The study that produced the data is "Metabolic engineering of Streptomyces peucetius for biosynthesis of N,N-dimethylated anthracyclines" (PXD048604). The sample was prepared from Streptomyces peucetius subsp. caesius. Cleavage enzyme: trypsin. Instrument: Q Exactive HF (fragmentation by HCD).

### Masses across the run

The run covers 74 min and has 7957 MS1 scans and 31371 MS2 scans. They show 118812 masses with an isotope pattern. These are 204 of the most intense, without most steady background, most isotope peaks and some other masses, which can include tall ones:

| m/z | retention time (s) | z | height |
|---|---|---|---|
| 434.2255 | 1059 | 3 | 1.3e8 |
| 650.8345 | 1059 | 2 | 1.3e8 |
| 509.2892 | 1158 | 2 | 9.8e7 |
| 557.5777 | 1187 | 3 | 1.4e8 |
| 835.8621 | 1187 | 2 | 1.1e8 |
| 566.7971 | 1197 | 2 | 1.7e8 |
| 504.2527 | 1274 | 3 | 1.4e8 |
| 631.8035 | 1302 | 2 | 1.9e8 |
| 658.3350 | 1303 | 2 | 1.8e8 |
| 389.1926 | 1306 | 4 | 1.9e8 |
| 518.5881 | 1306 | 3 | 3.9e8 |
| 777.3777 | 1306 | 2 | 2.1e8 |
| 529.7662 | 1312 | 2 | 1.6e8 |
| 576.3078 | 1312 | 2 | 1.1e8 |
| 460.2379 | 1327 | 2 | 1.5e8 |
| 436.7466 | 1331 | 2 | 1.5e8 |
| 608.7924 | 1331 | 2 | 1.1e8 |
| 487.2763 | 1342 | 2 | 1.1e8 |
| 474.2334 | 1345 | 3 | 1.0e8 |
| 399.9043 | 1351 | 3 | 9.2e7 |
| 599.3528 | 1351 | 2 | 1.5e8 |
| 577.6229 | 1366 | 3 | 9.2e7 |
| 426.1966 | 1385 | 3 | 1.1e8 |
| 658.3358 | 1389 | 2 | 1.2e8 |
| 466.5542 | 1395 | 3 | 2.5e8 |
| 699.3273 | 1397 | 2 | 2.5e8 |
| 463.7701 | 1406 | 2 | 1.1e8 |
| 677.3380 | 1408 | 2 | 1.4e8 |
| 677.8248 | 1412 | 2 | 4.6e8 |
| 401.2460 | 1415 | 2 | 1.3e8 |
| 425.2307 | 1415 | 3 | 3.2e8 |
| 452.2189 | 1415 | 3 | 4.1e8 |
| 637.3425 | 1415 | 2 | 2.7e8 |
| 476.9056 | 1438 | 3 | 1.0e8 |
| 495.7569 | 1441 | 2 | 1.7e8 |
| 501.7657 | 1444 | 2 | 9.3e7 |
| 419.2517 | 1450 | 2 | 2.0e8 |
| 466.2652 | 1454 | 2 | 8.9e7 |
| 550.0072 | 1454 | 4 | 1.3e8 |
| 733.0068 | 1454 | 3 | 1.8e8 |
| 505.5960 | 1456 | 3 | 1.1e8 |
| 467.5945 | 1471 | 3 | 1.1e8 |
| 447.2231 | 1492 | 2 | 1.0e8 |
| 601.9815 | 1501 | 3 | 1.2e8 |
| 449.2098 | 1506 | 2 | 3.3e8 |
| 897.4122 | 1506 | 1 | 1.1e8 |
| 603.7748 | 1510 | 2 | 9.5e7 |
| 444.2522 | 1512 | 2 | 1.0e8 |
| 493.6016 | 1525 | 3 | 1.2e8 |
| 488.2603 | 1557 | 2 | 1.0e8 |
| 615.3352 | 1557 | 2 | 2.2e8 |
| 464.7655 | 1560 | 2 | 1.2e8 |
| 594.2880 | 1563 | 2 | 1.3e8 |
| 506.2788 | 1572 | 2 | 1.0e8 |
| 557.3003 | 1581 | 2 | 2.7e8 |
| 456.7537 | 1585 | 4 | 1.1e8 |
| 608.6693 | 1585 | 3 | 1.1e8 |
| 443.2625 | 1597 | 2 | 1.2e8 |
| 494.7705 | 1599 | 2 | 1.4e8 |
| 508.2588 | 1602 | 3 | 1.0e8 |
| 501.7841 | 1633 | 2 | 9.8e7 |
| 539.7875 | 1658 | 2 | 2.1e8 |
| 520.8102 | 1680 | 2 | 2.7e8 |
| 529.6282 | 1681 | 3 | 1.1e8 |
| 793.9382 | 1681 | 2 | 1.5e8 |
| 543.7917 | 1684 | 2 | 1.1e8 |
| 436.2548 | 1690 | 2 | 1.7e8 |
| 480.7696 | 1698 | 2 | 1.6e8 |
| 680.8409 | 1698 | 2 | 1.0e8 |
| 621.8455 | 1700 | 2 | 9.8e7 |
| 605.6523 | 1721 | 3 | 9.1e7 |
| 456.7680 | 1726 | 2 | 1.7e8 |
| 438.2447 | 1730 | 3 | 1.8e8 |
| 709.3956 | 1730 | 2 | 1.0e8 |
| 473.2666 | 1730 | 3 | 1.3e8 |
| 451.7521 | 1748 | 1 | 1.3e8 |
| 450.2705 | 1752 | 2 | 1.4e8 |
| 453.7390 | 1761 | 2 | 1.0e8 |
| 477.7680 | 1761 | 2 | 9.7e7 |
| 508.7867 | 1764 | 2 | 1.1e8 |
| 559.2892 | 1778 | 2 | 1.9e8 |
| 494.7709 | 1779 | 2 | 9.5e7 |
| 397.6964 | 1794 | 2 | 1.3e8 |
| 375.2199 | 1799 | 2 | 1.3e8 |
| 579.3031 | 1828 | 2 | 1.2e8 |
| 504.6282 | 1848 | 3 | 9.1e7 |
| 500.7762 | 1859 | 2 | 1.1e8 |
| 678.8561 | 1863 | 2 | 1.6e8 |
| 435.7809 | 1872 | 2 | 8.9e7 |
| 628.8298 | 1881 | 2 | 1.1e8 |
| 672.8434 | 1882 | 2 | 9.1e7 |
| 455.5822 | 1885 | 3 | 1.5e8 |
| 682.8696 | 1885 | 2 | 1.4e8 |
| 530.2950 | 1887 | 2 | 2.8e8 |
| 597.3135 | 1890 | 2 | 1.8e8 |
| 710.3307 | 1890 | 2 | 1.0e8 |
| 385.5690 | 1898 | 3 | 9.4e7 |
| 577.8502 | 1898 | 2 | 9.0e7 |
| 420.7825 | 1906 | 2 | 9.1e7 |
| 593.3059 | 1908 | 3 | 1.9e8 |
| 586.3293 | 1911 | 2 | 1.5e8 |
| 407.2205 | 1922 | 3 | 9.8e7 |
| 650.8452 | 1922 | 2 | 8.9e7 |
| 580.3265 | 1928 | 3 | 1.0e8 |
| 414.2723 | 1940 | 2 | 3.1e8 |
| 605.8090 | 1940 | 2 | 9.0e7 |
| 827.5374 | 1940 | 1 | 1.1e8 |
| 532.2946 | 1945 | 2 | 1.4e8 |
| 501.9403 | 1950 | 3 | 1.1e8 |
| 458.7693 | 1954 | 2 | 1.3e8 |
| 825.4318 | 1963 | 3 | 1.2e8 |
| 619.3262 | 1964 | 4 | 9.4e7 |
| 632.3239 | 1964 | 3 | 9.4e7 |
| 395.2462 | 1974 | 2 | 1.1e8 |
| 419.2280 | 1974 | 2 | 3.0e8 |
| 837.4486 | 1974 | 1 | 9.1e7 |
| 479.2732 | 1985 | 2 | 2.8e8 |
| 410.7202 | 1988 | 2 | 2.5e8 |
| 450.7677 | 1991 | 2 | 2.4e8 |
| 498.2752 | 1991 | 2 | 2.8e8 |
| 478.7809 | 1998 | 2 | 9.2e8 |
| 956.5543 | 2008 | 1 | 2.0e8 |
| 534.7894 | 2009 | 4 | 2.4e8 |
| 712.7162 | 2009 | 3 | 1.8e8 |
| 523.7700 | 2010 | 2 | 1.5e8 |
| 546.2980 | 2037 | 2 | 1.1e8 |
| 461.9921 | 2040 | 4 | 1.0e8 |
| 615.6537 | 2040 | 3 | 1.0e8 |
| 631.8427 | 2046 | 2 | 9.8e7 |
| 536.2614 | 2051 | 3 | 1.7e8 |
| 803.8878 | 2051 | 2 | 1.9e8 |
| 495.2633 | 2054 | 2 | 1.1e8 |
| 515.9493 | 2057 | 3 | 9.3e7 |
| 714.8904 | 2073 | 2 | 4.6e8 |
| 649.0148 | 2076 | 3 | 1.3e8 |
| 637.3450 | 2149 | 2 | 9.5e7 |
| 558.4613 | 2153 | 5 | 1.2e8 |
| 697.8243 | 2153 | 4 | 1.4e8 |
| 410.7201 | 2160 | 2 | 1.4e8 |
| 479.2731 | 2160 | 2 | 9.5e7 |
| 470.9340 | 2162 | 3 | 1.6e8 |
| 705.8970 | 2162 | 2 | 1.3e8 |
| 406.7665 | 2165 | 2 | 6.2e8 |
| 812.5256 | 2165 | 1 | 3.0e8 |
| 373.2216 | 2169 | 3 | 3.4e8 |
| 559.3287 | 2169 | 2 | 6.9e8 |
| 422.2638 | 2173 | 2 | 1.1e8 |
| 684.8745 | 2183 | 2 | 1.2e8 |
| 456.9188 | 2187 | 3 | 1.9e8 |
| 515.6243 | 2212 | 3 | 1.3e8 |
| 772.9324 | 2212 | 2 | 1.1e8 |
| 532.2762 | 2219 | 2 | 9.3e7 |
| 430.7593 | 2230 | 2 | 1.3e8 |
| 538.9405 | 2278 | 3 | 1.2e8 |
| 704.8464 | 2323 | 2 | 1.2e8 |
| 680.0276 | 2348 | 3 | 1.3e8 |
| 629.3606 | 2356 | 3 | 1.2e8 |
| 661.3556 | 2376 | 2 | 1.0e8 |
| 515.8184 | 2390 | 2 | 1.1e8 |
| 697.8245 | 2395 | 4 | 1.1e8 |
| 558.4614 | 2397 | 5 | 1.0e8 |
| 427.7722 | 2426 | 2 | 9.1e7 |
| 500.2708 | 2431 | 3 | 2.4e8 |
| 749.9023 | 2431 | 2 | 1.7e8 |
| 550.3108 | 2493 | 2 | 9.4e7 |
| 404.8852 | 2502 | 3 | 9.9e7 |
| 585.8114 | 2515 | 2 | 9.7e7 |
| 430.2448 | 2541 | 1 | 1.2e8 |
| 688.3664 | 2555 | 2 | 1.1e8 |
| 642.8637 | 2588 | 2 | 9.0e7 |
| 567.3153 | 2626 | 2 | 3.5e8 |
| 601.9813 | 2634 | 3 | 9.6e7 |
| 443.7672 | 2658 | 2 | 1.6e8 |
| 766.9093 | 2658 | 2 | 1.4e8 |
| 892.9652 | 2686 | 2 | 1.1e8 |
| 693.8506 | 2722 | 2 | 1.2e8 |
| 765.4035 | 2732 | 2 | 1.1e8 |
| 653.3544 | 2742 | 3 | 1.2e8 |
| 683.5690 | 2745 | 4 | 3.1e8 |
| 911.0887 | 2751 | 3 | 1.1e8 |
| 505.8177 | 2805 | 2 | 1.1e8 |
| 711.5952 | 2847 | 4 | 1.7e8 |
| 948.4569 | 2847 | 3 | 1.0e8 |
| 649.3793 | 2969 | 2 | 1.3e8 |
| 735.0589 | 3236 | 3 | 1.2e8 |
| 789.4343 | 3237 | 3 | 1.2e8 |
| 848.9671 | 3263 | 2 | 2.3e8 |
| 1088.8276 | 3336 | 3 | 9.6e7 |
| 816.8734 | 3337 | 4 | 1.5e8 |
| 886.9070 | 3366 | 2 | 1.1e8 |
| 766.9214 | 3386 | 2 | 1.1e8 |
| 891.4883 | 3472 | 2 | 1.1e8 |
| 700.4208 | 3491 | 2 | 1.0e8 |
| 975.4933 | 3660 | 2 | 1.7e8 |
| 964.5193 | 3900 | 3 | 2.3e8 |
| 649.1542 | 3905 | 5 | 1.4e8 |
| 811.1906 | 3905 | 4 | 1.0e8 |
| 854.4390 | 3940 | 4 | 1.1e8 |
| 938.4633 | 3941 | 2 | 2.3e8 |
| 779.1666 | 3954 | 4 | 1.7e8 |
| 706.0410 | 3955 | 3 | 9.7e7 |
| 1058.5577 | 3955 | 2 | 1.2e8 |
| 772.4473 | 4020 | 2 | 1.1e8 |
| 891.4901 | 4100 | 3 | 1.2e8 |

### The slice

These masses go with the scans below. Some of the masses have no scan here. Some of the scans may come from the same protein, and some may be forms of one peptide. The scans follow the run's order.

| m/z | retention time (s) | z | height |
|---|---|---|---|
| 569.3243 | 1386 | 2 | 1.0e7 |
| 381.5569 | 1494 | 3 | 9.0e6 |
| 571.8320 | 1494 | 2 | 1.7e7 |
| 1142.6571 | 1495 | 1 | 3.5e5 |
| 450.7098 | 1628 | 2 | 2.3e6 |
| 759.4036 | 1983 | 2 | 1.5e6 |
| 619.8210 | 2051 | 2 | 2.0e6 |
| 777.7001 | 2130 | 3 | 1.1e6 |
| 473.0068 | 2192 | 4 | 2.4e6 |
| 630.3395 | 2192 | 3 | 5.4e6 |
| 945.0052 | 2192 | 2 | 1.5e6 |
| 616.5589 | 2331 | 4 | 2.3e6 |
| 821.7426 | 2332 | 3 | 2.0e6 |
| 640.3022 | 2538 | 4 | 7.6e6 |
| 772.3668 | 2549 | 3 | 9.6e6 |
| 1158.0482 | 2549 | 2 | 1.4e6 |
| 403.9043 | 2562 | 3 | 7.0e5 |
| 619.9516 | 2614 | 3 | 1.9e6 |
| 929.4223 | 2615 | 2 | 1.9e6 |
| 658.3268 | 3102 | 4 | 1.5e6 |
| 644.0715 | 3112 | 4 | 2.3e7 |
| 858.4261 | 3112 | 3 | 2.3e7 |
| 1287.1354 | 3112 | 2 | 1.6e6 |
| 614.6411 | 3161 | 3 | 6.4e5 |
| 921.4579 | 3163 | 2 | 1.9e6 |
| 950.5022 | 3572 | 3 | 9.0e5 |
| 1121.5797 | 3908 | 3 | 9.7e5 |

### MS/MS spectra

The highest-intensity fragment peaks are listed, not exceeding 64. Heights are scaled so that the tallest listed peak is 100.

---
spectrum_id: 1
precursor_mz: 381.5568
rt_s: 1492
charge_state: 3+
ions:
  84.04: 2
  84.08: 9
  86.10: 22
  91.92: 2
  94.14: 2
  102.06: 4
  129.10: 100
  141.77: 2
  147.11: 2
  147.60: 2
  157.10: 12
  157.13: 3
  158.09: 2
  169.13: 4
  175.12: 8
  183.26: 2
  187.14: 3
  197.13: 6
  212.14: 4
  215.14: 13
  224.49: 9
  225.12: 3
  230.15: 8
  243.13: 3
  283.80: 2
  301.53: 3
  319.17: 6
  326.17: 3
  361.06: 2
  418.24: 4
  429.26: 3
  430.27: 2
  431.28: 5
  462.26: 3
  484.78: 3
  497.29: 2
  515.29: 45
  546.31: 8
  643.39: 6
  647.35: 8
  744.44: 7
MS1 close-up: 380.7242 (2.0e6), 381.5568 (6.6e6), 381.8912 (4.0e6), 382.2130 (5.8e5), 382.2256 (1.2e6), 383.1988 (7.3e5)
Matched peaks: 84.04 (imm E-H2O) | 84.08 (imm K-NH3) | 86.10 (imm L/I) | 102.06 (imm E) | 129.10 (a2) | 157.10 (b2) | 158.09 (y1-NH3) | 169.13 (int(PV-CO)) | 175.12 (y1) | 187.14 (int(LT-CO)) | 197.13 (int(PV)) | 212.14 (int(TK-H2O)) | 215.14 (int(LT)) | 225.12 (int(EL-H2O)) | 230.15 (int(TK)) | 243.13 (int(EL)) | 319.17 (y3) | 418.24 (y4) | 429.26 (y8(2+)) | 484.78 (b10(2+)) | 497.29 (y5-H2O) | 515.29 (y5) | 643.39 (y6) | 744.44 (y7)
Interpretation: GVELTKPVGSR (0.99)

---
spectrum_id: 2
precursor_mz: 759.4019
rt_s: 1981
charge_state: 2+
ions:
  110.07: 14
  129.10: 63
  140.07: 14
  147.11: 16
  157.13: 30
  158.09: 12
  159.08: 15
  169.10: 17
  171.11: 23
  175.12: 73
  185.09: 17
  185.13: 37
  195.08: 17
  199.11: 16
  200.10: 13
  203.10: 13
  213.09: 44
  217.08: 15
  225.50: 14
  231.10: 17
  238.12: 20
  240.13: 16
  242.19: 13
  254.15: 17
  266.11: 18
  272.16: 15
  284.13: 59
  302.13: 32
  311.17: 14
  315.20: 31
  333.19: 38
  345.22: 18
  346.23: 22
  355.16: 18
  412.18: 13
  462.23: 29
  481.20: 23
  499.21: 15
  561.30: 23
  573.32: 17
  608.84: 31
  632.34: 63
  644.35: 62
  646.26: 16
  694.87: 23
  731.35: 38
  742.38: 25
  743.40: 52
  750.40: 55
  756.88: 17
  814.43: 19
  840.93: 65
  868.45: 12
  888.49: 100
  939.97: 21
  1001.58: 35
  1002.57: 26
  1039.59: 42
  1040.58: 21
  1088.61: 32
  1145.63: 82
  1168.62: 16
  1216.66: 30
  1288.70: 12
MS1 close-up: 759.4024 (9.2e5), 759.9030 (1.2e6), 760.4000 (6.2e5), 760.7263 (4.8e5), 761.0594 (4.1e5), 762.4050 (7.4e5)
Matched peaks: 158.09 (y1-NH3) | 159.08 (int(SA)) | 171.11 (int(AV)) | 175.12 (y1) | 200.10 (int(QA)) | 203.10 (a2) | 213.09 (b2-H2O) | 217.08 (int(ES)) | 231.10 (b2) | 242.19 (int(LK)) | 284.13 (b3-H2O) | 302.13 (b3) | 333.19 (y3) | 355.16 (b4-H2O) | 412.18 (b5-H2O) | 462.23 (y4) | 499.21 (b6-H2O) | 561.30 (y5) | 573.32 (y11(2+)) | 608.84 (y12(2+)) | 632.34 (y6) | 644.35 (y13(2+)) | 694.87 (y14(2+)) | 742.38 (y7-H2O) | 750.40 (parent-H2O(2+)) | 868.45 (b9-H2O) | 888.49 (y8) | 1001.58 (y9) | 1088.61 (y10) | 1145.63 (y11) | 1216.66 (y12)
Interpretation: ETAAGSLKQAVESAR (0.99)

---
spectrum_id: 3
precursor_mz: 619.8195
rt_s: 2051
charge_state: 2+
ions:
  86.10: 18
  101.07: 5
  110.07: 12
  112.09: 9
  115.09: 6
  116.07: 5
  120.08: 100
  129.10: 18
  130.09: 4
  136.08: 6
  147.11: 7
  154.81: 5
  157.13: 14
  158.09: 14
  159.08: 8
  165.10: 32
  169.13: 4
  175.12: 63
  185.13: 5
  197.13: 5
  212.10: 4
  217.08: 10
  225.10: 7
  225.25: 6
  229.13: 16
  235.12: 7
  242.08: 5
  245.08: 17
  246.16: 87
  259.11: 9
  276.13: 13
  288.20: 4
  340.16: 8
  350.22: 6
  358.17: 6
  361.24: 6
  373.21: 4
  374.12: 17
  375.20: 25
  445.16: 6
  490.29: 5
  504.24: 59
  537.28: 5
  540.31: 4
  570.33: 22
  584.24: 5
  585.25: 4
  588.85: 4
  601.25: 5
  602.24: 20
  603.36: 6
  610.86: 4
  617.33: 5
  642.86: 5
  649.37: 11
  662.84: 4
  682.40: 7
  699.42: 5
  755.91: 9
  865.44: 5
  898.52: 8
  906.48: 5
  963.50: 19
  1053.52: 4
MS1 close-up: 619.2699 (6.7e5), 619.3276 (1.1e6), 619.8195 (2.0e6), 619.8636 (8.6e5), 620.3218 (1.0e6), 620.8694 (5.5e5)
Matched peaks: 86.10 (imm L/I) | 101.07 (imm Q) | 120.08 (imm F) | 129.10 (y1-H2O) | 130.09 (y1-NH3) | 147.11 (y1) | 259.11 (b2-NH3) | 276.13 (b2) | 361.24 (y3) | 490.29 (y4) | 537.28 (y10-H2O(2+)) | 906.48 (y8) | 963.50 (y9)
Interpretation: FQGSTDIELTK (0.99)

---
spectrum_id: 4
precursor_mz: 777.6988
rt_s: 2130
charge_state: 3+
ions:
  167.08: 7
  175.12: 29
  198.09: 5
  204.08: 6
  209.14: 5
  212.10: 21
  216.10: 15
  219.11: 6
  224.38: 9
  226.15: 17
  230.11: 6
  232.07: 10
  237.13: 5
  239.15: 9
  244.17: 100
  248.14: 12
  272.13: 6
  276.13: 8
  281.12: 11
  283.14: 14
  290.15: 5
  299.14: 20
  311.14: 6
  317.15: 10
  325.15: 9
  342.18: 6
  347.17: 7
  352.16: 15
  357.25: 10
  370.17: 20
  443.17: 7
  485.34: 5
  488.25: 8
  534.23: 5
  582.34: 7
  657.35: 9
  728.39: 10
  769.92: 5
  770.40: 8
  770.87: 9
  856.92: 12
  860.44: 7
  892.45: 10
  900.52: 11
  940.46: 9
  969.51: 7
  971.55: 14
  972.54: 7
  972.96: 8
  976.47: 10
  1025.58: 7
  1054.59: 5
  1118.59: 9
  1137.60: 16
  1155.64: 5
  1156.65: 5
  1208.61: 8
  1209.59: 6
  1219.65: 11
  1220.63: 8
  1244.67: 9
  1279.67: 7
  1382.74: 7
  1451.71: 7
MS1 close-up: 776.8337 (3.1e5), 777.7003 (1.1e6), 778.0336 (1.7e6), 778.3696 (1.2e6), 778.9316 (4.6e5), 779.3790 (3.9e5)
Matched peaks: 198.09 (b3-H2O) | 212.10 (int(AGT-H2O)) | 216.10 (b3) | 226.15 (y2-H2O) | 230.11 (int(AGT)) | 244.17 (y2) | 299.14 (b4-H2O) | 317.15 (b4) | 357.25 (y3) | 370.17 (b5-H2O) | 485.34 (y4) | 856.92 (y16(2+)) | 860.44 (y17-CH4SO(2+)) | 892.45 (y17(2+)) | 900.52 (y8) | 971.55 (y9) | 1054.59 (y10-CH4SO) | 1118.59 (y10) | 1155.64 (y11-CH4SO) | 1156.65 (y11-CH4SO iso1)
Interpretation: SAGTAC(cam)AGGFTMTM(ox)AGTEQKIPK (0.98)

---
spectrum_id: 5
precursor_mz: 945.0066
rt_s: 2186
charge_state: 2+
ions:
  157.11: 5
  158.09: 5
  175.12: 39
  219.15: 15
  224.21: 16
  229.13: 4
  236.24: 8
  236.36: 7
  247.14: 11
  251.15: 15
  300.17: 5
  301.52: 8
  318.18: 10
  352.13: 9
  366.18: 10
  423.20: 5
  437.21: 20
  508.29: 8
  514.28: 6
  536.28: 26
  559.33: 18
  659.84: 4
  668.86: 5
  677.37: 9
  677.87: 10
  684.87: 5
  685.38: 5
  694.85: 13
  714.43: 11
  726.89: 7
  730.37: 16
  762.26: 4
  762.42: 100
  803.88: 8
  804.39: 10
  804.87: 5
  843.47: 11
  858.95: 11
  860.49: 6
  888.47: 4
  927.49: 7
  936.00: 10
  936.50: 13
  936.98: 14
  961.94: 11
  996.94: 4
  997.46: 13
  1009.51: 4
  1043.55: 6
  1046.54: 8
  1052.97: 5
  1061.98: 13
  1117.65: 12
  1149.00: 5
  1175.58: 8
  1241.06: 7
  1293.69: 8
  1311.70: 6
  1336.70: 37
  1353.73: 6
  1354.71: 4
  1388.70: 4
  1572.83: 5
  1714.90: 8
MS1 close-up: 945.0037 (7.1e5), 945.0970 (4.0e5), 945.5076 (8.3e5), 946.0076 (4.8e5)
Matched peaks: 157.11 (y1-H2O) | 158.09 (y1-NH3) | 175.12 (y1) | 229.13 (y2-NH3) | 251.15 (b2) | 300.17 (y3-NH3) | 366.18 (b3) | 423.20 (int(HDAV)) | 437.21 (b4) | 508.29 (a5) | 536.28 (b5) | 668.86 (y14-NH3(2+)) | 677.37 (y14(2+)) | 677.87 (y14(2+) iso1) | 694.85 (b14(2+)) | 714.43 (y8) | 726.89 (y15(2+)) | 730.37 (b15(2+)) | 762.42 (y16(2+)) | 843.47 (y9) | 888.47 (y18(2+)) | 936.00 (parent-H2O(2+)) | 936.50 (parent-NH3(2+)) | 1043.55 (y11) | 1046.54 (b10) | 1175.58 (b11) | 1336.70 (y14-NH3) | 1353.73 (y14) | 1388.70 (b14) | 1572.83 (b16) | 1714.90 (b18)
Interpretation: LHDAVPGRAEEAAAAIAAR (0.99)

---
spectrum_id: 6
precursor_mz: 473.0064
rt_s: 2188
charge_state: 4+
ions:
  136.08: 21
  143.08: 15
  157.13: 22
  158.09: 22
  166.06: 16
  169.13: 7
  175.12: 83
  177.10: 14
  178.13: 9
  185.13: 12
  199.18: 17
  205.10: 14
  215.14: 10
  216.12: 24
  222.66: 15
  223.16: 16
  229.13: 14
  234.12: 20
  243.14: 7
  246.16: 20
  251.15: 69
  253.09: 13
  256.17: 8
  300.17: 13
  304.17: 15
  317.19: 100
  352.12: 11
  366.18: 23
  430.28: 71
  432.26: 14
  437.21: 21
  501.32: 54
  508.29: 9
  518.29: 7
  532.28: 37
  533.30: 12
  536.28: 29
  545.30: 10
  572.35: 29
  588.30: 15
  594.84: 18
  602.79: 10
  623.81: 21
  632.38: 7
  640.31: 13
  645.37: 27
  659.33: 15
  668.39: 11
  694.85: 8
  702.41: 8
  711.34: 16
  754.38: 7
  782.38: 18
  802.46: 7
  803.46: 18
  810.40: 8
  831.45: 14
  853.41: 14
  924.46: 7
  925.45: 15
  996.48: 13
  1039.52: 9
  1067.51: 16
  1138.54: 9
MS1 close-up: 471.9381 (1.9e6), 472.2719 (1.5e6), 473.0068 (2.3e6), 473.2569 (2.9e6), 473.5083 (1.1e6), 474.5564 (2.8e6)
The same neutral mass as scan 5, at another charge and at about the same time. Shared peaks include scan 5's b2, b3, b4, b5, b14(2+) and y1.
Matched peaks: 143.08 (int(AA)) | 157.13 (int(AI-CO)) | 158.09 (y1-NH3) | 175.12 (y1) | 185.13 (int(AI)) | 223.16 (a2) | 229.13 (y2-NH3) | 246.16 (y2) | 251.15 (b2) | 253.09 (int(HD)) | 256.17 (int(AAI)) | 300.17 (y3-NH3) | 317.19 (y3) | 366.18 (b3) | 430.28 (y4) | 437.21 (b4) | 501.32 (y5) | 536.28 (b5) | 572.35 (y6) | 588.30 (b11(2+)) | 623.81 (b12(2+)) | 640.31 (int(PGRAEE)) | 659.33 (b13(2+)) | 694.85 (b14(2+))
Interpretation: LHDAVPGRAEEAAAAIAAR (0.99)

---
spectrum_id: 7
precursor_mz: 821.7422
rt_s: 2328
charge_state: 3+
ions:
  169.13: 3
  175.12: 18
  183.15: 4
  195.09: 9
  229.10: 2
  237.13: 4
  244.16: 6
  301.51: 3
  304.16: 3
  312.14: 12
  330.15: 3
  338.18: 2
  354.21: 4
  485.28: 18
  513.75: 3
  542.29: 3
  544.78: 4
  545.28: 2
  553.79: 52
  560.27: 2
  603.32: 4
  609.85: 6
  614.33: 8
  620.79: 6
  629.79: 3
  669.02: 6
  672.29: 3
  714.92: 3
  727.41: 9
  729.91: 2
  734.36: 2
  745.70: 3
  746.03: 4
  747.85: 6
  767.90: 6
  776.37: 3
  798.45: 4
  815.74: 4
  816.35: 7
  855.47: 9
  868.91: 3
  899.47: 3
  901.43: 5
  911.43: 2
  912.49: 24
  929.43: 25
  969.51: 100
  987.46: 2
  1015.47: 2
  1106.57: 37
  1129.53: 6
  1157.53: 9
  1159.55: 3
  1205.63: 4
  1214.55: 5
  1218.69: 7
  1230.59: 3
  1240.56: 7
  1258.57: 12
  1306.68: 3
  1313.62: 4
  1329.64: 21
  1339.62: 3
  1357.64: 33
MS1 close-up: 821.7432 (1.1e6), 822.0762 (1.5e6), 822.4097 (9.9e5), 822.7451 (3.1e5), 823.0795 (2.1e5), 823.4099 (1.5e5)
Matched peaks: 175.12 (y1) | 195.09 (int(HG)) | 229.10 (int(PM)) | 237.13 (int(VH)) | 330.15 (int(PMT)) | 338.18 (int(TVH)) | 354.21 (y3-NH3) | 485.28 (y5) | 513.75 (b10(2+)) | 544.78 (y12-H2O(2+)) | 545.28 (y12-NH3(2+)) | 553.79 (y12(2+)) | 603.32 (y13(2+)) | 614.33 (y6) | 620.79 (b12-H2O(2+)) | 629.79 (b12(2+)) | 672.29 (b6) | 727.41 (y7) | 747.85 (b14(2+)) | 767.90 (y16(2+)) | 776.37 (b15(2+)) | 798.45 (y8) | 815.74 (parent-H2O(3+)) | 816.35 (b8) | 855.47 (y9) | 868.91 (b18(2+)) | 901.43 (a9) | 911.43 (b9-H2O) | 912.49 (y10) | 929.43 (b9) | 969.51 (y11) | 1106.57 (y12) | 1129.53 (a11) | 1157.53 (b11) | 1205.63 (y13) | 1240.56 (b12-H2O) | 1258.57 (b12) | 1306.68 (y14) | 1329.64 (a13) | 1339.62 (b13-H2O) | 1357.64 (b13)
Interpretation: IDDDGRGSLPMTVHGGGALEGGPVR (0.99)

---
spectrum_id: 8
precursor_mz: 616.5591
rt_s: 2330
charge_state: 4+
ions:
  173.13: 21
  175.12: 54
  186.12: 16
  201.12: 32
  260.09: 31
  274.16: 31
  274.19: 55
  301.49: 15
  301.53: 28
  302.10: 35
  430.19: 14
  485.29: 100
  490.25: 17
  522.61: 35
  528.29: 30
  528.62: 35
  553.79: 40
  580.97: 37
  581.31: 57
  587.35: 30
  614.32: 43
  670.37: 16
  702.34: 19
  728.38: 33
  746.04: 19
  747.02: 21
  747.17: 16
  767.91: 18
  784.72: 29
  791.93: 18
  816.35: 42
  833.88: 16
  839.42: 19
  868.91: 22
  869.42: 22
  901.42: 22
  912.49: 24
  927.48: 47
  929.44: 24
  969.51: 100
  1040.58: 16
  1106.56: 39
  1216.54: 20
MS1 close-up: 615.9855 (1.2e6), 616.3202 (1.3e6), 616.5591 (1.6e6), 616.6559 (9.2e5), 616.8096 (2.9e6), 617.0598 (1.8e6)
Same neutral mass as scan 7, at another charge and at about the same time. Shared peaks include scan 7's b18(2+), y1, y5, y6, y10, y11, y12 and y12(2+).
Matched peaks: 175.12 (y1) | 186.12 (y3(2+)) | 201.12 (a2) | 274.19 (y2) | 485.29 (y5) | 553.79 (y12(2+)) | 614.32 (y6) | 816.35 (b8) | 868.91 (b18(2+)) | 912.49 (y10) | 929.44 (b9) | 969.51 (y11) | 1106.56 (y12)
Interpretation: IDDDGRGSLPMTVHGGGALEGGPVR (0.90)

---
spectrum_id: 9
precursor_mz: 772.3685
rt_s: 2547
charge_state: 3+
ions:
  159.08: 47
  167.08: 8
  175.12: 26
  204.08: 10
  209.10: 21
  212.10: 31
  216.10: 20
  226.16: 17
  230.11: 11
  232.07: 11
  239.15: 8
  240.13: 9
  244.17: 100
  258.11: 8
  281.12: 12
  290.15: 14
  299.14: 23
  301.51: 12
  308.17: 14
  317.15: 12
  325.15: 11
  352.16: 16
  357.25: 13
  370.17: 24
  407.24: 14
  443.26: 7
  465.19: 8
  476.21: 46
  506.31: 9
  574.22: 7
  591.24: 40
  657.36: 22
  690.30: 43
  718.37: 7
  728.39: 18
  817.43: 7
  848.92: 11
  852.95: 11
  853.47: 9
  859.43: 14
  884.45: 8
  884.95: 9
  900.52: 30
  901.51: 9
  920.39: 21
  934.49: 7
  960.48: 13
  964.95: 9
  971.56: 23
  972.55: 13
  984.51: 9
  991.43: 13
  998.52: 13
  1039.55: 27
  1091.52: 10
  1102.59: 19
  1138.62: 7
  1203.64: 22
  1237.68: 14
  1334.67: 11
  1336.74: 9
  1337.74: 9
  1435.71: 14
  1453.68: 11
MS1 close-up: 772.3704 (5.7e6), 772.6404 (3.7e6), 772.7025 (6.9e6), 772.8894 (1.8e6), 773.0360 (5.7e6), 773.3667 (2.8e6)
Compared with scan 4, the neutral mass is about 15.99 Da lighter. Shared peaks include scan 4's b3, b4, y2, y3, y8 and y9. Moved by the same mass, divided by the ion's charge: that scan's y10 to 1102.59, y16(2+) to 848.92, y17(2+) to 884.45.
Matched peaks: 159.08 (b2) | 212.10 (int(AGT-H2O)) | 216.10 (b3) | 226.16 (y2-H2O) | 230.11 (int(AGT)) | 244.17 (y2) | 299.14 (b4-H2O) | 317.15 (b4) | 357.25 (y3) | 370.17 (b5-H2O) | 718.37 (y13(2+)) | 848.92 (y16(2+)) | 884.45 (y17(2+)) | 884.95 (y17(2+) iso1) | 900.52 (y8) | 971.56 (y9) | 1102.59 (y10) | 1203.64 (y11) | 1334.67 (y12)
Interpretation: SAGTAC(cam)AGGFTMTMAGTEQKIPK (0.99)

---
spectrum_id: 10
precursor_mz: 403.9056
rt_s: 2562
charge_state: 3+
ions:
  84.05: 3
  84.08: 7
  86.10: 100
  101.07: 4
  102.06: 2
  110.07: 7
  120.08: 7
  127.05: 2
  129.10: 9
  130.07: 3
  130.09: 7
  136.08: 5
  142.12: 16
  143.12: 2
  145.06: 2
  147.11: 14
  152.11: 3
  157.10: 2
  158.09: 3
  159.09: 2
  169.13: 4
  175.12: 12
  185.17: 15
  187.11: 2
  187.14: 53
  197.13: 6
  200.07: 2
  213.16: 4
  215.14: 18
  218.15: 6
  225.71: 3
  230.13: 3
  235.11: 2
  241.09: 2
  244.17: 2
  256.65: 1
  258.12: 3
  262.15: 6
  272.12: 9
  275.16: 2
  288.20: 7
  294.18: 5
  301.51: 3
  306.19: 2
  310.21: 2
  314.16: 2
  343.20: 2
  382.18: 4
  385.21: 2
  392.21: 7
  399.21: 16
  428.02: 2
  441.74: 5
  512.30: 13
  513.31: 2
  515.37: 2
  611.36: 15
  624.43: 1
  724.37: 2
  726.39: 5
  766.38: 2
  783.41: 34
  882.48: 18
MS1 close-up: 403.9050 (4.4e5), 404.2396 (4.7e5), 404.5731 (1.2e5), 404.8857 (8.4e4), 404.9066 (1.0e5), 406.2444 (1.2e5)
Matched peaks: 86.10 (imm L/I) | 110.07 (imm H) | 129.10 (int(VG-CO)) | 157.10 (int(VG)) | 158.09 (y1-NH3) | 175.12 (y1) | 185.17 (int(IV-CO)) | 187.14 (a2) | 197.13 (b2-H2O) | 213.16 (int(IV)) | 215.14 (b2) | 256.65 (y4(2+)) | 262.15 (y2) | 272.12 (int(VGD)) | 306.19 (y5(2+)) | 310.21 (b3-H2O) | 382.18 (y3-NH3) | 385.21 (int(IVGD)) | 392.21 (y7(2+)) | 399.21 (y3) | 441.74 (y8(2+)) | 512.30 (y4) | 611.36 (y5) | 726.39 (y6) | 766.38 (y7-NH3) | 783.41 (y7) | 882.48 (y8)
Interpretation: ITIVGDVLHSR (0.99)

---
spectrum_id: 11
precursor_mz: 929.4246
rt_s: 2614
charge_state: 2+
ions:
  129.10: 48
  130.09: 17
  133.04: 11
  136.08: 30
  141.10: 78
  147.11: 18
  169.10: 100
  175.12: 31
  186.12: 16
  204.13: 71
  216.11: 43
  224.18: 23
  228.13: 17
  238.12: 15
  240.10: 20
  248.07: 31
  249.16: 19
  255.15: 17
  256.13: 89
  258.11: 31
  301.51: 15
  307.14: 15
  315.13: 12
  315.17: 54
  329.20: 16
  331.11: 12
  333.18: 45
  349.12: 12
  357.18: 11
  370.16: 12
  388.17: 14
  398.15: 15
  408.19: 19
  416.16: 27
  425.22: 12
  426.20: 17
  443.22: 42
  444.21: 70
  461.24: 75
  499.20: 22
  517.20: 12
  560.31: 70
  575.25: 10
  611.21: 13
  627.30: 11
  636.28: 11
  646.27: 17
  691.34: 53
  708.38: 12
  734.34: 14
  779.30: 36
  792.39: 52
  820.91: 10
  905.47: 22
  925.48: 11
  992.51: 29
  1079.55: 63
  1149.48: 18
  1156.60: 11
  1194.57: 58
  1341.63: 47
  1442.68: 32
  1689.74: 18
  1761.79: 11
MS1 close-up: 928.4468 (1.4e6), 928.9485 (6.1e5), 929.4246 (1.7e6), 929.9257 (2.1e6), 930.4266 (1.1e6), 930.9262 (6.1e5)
Matched peaks: 129.10 (y1-H2O) | 130.09 (y1-NH3) | 133.04 (imm C(cam)) | 141.10 (a2) | 147.11 (y1) | 169.10 (b2) | 186.12 (y2-H2O) | 204.13 (y2) | 228.13 (a3) | 238.12 (b3-H2O) | 240.10 (int(QE-H2O)) | 248.07 (int(SC(cam))) | 256.13 (b3) | 258.11 (int(QE)) | 315.13 (int(QEG)) | 315.17 (y3-H2O) | 331.11 (int(SC(cam)T-H2O)) | 333.18 (y3) | 349.12 (int(SC(cam)T)) | 357.18 (int(VQE)) | 388.17 (a4) | 398.15 (b4-H2O) | 416.16 (b4) | 443.22 (y4-H2O) | 444.21 (y4-NH3) | 461.24 (y4) | 499.20 (b5-H2O) | 517.20 (b5) | 560.31 (y5) | 646.27 (b6-H2O) | 691.34 (y6) | 779.30 (b7) | 792.39 (y7) | 905.47 (y8) | 992.51 (y9) | 1079.55 (y10) | 1149.48 (b11-H2O) | 1194.57 (y11) | 1341.63 (y12) | 1442.68 (y13) | 1689.74 (y15)
Interpretation: PASC(cam)TFDSSLTMVQEGK (0.99)

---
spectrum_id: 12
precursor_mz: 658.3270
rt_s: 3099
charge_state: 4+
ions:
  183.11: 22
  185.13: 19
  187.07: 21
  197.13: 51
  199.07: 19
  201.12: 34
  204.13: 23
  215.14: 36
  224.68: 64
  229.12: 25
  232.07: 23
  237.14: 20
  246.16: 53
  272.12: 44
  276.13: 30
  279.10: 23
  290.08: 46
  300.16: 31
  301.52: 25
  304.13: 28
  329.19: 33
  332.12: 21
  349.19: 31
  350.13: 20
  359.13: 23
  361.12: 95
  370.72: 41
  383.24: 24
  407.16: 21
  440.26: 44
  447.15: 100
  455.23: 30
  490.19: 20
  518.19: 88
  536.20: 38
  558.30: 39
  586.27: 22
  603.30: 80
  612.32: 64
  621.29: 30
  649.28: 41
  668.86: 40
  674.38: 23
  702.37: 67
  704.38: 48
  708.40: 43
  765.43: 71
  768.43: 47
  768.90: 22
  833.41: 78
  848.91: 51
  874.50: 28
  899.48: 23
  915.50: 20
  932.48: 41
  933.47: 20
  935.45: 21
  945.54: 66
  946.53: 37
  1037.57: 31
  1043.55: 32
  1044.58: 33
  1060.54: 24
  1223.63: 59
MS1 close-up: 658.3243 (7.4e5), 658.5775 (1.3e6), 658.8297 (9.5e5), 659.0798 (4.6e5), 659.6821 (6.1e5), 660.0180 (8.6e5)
Matched peaks: 187.07 (b2) | 300.16 (int(DAI)) | 332.12 (b3-H2O) | 350.13 (b3) | 361.12 (int(AC(cam)E)) | 383.24 (y3) | 407.16 (int(GYDA)) | 447.15 (b4-H2O) | 518.19 (b5-H2O) | 536.20 (b5) | 612.32 (y11(2+)) | 649.28 (b6) | 668.86 (y12(2+)) | 704.38 (y13(2+)) | 708.40 (y6) | 768.90 (y14(2+)) | 848.91 (y15(2+)) | 1037.57 (y9) | 1223.63 (y11)
Interpretation: EGYDAIITAC(cam)EALGEGSK(cam)PLDHVK (0.30); EGYDAIITAC(cam)EALGEGSKPLDH(cam)VK (0.30); EGYDAIITAC(cam)EALGEGSKPLDHVK(cam) (0.10)
Too few site-determining ions to place the modification firmly.

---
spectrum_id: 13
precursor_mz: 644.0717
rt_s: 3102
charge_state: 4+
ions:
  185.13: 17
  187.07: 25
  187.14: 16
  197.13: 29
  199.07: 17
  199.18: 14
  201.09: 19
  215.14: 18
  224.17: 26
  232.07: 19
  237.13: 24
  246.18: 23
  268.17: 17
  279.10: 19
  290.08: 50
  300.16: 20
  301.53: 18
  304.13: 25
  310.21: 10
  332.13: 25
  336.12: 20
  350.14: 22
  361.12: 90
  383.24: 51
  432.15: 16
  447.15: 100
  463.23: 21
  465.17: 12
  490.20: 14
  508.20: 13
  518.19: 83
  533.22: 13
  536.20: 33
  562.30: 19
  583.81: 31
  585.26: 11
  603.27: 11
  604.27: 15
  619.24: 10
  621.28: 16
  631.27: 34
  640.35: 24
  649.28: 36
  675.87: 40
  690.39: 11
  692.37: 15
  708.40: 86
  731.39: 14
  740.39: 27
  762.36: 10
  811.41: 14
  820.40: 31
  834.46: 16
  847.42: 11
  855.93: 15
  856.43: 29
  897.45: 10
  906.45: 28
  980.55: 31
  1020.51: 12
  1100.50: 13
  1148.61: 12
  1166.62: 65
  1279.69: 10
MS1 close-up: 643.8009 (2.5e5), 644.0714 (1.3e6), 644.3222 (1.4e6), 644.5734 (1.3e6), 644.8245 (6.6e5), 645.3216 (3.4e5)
Matched peaks: 185.13 (int(AI)) | 187.07 (b2) | 187.14 (int(IT-CO)) | 197.13 (int(IT-H2O)) | 201.09 (int(EA)) | 215.14 (int(IT)) | 232.07 (int(AC(cam))) | 237.13 (int(HV)) | 246.18 (y2) | 279.10 (int(YD)) | 290.08 (int(C(cam)E)) | 300.16 (int(DAI)) | 332.13 (b3-H2O) | 336.12 (int(GYD)) | 350.14 (b3) | 361.12 (int(AC(cam)E)) | 383.24 (y3) | 432.15 (int(AC(cam)EA)) | 447.15 (b4-H2O) | 463.23 (int(PLDH)) | 465.17 (b4) | 508.20 (a5) | 518.19 (b5-H2O) | 536.20 (b5) | 562.30 (int(PLDHV)) | 583.81 (y11(2+)) | 621.28 (a6) | 631.27 (b6-H2O) | 640.35 (y12(2+)) | 649.28 (b6) | 675.87 (y13(2+)) | 690.39 (y6-H2O) | 708.40 (y6) | 731.39 (y14-H2O(2+)) | 740.39 (y14(2+)) | 762.36 (b7) | 811.41 (y15-H2O(2+)) | 820.40 (y15(2+)) | 847.42 (y16-NH3(2+)) | 855.93 (y16(2+)) | 856.43 (y16(2+) iso1) | 897.45 (y17-H2O(2+)) | 906.45 (y17(2+)) | 980.55 (y9) | 1148.61 (y11-H2O) | 1166.62 (y11) | 1279.69 (y12)
Interpretation: EGYDAIITAC(cam)EALGEGSKPLDHVK (0.99)

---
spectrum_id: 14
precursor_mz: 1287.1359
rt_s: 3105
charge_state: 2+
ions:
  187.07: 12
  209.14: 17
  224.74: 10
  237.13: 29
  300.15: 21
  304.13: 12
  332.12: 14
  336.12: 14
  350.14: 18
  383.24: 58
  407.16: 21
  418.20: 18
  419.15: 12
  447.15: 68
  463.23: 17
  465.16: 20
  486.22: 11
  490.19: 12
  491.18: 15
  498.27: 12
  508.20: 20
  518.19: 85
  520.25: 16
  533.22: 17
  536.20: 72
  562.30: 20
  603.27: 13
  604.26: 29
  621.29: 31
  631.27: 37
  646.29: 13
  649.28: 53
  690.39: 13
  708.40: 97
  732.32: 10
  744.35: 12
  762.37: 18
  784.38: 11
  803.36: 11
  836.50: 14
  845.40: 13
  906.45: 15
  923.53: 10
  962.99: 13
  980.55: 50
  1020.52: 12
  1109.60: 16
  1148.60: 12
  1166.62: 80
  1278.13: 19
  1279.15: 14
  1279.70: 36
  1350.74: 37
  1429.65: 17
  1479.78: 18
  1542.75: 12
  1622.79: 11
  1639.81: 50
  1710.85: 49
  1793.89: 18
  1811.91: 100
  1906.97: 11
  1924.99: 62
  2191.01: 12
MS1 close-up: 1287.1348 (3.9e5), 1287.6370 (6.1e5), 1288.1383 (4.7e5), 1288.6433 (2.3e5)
The same neutral mass as scan 13, in a different charge state and at about the same time. Shared peaks include scan 13's b6, b7, y3, y6, y9, y11, y12 and y17(2+).
Matched peaks: 187.07 (b2) | 209.14 (int(HV-CO)) | 237.13 (int(HV)) | 300.15 (int(DAI)) | 332.12 (b3-H2O) | 336.12 (int(GYD)) | 350.14 (b3) | 383.24 (y3) | 407.16 (int(GYDA)) | 447.15 (b4-H2O) | 463.23 (int(PLDH)) | 465.16 (b4) | 498.27 (y4) | 508.20 (a5) | 518.19 (b5-H2O) | 536.20 (b5) | 562.30 (int(PLDHV)) | 621.29 (a6) | 631.27 (b6-H2O) | 649.28 (b6) | 690.39 (y6-H2O) | 708.40 (y6) | 744.35 (b7-H2O) | 762.37 (b7) | 836.50 (y7) | 845.40 (b8-H2O) | 906.45 (y17(2+)) | 923.53 (y8) | 962.99 (y18(2+)) | 980.55 (y9) | 1109.60 (y10) | 1148.60 (y11-H2O) | 1166.62 (y11) | 1278.13 (parent-H2O(2+)) | 1279.70 (y12) | 1350.74 (y13) | 1479.78 (y14) | 1622.79 (y15-NH3) | 1639.81 (y15) | 1710.85 (y16) | 1793.89 (y17-H2O) | 1811.91 (y17) | 1906.97 (y18-H2O) | 1924.99 (y18) | 2191.01 (b21)
Interpretation: EGYDAIITAC(cam)EALGEGSKPLDHVK (0.99)

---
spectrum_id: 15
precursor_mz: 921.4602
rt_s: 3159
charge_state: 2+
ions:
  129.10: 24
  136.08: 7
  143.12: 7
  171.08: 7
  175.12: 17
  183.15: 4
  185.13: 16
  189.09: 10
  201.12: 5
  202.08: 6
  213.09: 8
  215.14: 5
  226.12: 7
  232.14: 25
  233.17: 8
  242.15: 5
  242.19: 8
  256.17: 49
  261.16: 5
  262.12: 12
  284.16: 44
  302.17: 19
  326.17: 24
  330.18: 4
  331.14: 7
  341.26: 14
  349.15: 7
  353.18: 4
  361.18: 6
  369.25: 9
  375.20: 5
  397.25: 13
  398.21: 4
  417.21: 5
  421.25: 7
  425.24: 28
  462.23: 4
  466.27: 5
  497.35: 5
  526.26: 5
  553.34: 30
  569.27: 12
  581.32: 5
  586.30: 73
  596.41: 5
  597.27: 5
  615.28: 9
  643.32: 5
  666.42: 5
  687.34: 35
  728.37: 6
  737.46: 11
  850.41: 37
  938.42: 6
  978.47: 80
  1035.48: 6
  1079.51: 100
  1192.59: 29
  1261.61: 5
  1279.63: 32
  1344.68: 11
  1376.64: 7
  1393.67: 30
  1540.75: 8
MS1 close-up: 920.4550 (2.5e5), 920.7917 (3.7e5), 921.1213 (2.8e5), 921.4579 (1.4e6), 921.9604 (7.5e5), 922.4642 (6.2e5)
Matched peaks: 136.08 (imm Y) | 171.08 (b2-H2O) | 175.12 (y1) | 189.09 (b2) | 201.12 (int(SL)) | 202.08 (int(NS)) | 215.14 (int(LT)) | 226.12 (int(PQ)) | 232.14 (y2) | 233.17 (int(LF-CO)) | 261.16 (int(LF)) | 262.12 (int(FN)) | 284.16 (b3-H2O) | 302.17 (b3) | 331.14 (int(FNS-H2O)) | 349.15 (int(FNS)) | 361.18 (y3) | 375.20 (int(LFN)) | 462.23 (int(SLFN)) | 569.27 (y5-NH3) | 586.30 (y5) | 687.34 (y6) | 850.41 (y7) | 978.47 (y9) | 1079.51 (y10) | 1192.59 (y11) | 1261.61 (y12-H2O) | 1279.63 (y12) | 1376.64 (y13-NH3) | 1393.67 (y13) | 1540.75 (y14)
Interpretation: TSLFNSLTGAYTPQEGR (0.99)

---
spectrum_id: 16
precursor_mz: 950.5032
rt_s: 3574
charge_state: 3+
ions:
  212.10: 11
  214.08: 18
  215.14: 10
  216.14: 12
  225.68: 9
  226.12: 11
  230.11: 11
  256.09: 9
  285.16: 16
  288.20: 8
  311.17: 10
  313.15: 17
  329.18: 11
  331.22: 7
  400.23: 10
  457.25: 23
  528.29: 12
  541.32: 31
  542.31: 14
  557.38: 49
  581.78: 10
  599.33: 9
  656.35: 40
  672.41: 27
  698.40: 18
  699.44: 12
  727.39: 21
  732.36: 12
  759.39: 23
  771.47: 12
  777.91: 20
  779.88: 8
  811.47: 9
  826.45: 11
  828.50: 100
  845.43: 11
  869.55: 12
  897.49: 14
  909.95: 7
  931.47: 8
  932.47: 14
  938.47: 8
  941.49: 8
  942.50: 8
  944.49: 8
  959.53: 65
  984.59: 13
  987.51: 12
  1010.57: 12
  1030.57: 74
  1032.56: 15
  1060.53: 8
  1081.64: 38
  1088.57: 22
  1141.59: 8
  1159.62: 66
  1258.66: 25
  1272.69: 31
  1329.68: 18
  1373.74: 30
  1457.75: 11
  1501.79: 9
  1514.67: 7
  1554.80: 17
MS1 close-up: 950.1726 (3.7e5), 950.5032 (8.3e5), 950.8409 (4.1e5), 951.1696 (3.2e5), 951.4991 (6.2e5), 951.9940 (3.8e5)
Matched peaks: 212.10 (int(QT-H2O)) | 214.08 (b3-H2O) | 215.14 (int(TL)) | 216.14 (int(SK)) | 230.11 (int(QT)) | 288.20 (y2) | 313.15 (b4-H2O) | 557.38 (y5) | 672.41 (y6) | 732.36 (b8) | 771.47 (y7) | 777.91 (y15-H2O(2+)) | 779.88 (b16-H2O(2+)) | 811.47 (y8-NH3) | 828.50 (y8) | 845.43 (b17(2+)) | 909.95 (b18(2+)) | 932.47 (b10) | 942.50 (y9-NH3) | 944.49 (parent-NH3(3+)) | 959.53 (y9) | 1030.57 (y10) | 1141.59 (y11-H2O) | 1159.62 (y11) | 1272.69 (y12) | 1329.68 (b14-H2O) | 1373.74 (y13) | 1501.79 (y14)
Interpretation: GSSVSKGESLKDTAQTLEAMGVDAVVIR as its M+1 isotope (0.90)

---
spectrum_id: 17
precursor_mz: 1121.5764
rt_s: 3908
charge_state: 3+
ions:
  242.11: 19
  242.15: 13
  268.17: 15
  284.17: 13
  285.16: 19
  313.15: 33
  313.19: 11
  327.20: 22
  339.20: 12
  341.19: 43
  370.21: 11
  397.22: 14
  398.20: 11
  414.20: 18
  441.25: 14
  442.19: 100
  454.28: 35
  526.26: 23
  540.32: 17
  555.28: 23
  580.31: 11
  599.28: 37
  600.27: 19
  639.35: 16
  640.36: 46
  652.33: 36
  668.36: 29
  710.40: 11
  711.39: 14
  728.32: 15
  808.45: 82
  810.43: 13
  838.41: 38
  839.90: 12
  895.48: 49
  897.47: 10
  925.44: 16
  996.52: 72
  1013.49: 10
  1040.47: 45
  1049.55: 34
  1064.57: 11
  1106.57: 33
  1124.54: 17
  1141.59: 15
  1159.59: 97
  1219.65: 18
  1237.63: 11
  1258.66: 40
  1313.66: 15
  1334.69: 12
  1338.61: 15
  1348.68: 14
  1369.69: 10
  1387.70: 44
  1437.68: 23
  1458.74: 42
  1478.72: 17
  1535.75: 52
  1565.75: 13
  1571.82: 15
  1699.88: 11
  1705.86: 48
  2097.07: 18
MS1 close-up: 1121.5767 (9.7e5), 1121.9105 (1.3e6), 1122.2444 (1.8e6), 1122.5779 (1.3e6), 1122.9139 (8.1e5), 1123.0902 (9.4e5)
Matched peaks: 242.11 (int(PSG)) | 242.15 (int(QL)) | 284.17 (y2) | 285.16 (int(GVQ)) | 313.15 (int(PSGA)) | 313.19 (int(QLA)) | 341.19 (y3) | 397.22 (int(PLW)) | 442.19 (int(PSGAE)) | 454.28 (y4) | 526.26 (int(EPLW)) | 599.28 (int(PLWSD)) | 640.36 (y5) | 668.36 (b7) | 711.39 (y6) | 808.45 (y7) | 895.48 (y8) | 996.52 (y9) | 1064.57 (b10) | 1106.57 (y21(2+)) | 1141.59 (y10-H2O) | 1159.59 (y10) | 1258.66 (y11) | 1369.69 (y12-H2O) | 1387.70 (y12) | 1458.74 (y13) | 1571.82 (y14) | 1699.88 (y15) | 2097.07 (y20)
Interpretation: LLPSGAEPLWSDPSGGVQLAEVYTSPAWIGHK (0.99)

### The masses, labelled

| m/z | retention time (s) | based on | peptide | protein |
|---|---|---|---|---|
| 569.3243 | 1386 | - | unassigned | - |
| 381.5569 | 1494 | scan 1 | GVELTKPVGSR | - |
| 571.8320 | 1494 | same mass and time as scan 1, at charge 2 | GVELTKPVGSR | - |
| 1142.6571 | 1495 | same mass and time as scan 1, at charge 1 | GVELTKPVGSR | - |
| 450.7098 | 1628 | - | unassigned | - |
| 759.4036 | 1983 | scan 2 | ETAAGSLKQAVESAR | - |
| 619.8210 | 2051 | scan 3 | FQGSTDIELTK | - |
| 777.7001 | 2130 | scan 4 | SAGTAC(cam)AGGFTMTM(ox)AGTEQKIPK | - |
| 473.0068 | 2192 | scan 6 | LHDAVPGRAEEAAAAIAAR | - |
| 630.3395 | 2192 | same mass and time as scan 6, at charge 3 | LHDAVPGRAEEAAAAIAAR | - |
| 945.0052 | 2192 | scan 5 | LHDAVPGRAEEAAAAIAAR | - |
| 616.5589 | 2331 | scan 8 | IDDDGRGSLPMTVHGGGALEGGPVR | - |
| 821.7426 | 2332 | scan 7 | IDDDGRGSLPMTVHGGGALEGGPVR | - |
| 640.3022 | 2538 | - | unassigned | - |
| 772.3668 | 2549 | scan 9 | SAGTAC(cam)AGGFTMTMAGTEQKIPK | - |
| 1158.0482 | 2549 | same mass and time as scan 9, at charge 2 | SAGTAC(cam)AGGFTMTMAGTEQKIPK | - |
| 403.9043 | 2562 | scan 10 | ITIVGDVLHSR | pyrB |
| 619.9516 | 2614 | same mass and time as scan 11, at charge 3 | PASC(cam)TFDSSLTMVQEGK | - |
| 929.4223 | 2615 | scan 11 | PASC(cam)TFDSSLTMVQEGK | - |
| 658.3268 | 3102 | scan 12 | EGYDAIITAC(cam)EALGEGSK(cam)PLDHVK (only a guess) | - |
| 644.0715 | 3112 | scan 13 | EGYDAIITAC(cam)EALGEGSKPLDHVK | - |
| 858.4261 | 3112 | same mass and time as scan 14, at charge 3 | EGYDAIITAC(cam)EALGEGSKPLDHVK | - |
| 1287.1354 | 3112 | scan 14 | EGYDAIITAC(cam)EALGEGSKPLDHVK | - |
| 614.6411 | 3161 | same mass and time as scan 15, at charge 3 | TSLFNSLTGAYTPQEGR | - |
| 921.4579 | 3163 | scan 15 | TSLFNSLTGAYTPQEGR | - |
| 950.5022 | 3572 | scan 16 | GSSVSKGESLKDTAQTLEAMGVDAVVIR as its M+1 isotope | pyrB |
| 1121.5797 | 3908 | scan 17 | LLPSGAEPLWSDPSGGVQLAEVYTSPAWIGHK | - |

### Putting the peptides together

- Scans 10 and 16: 2 peptides of Aspartate carbamoyltransferase (pyrB, A0ABY6I272). These scans cover residues 78-105 and 166-176 of its 325 residues.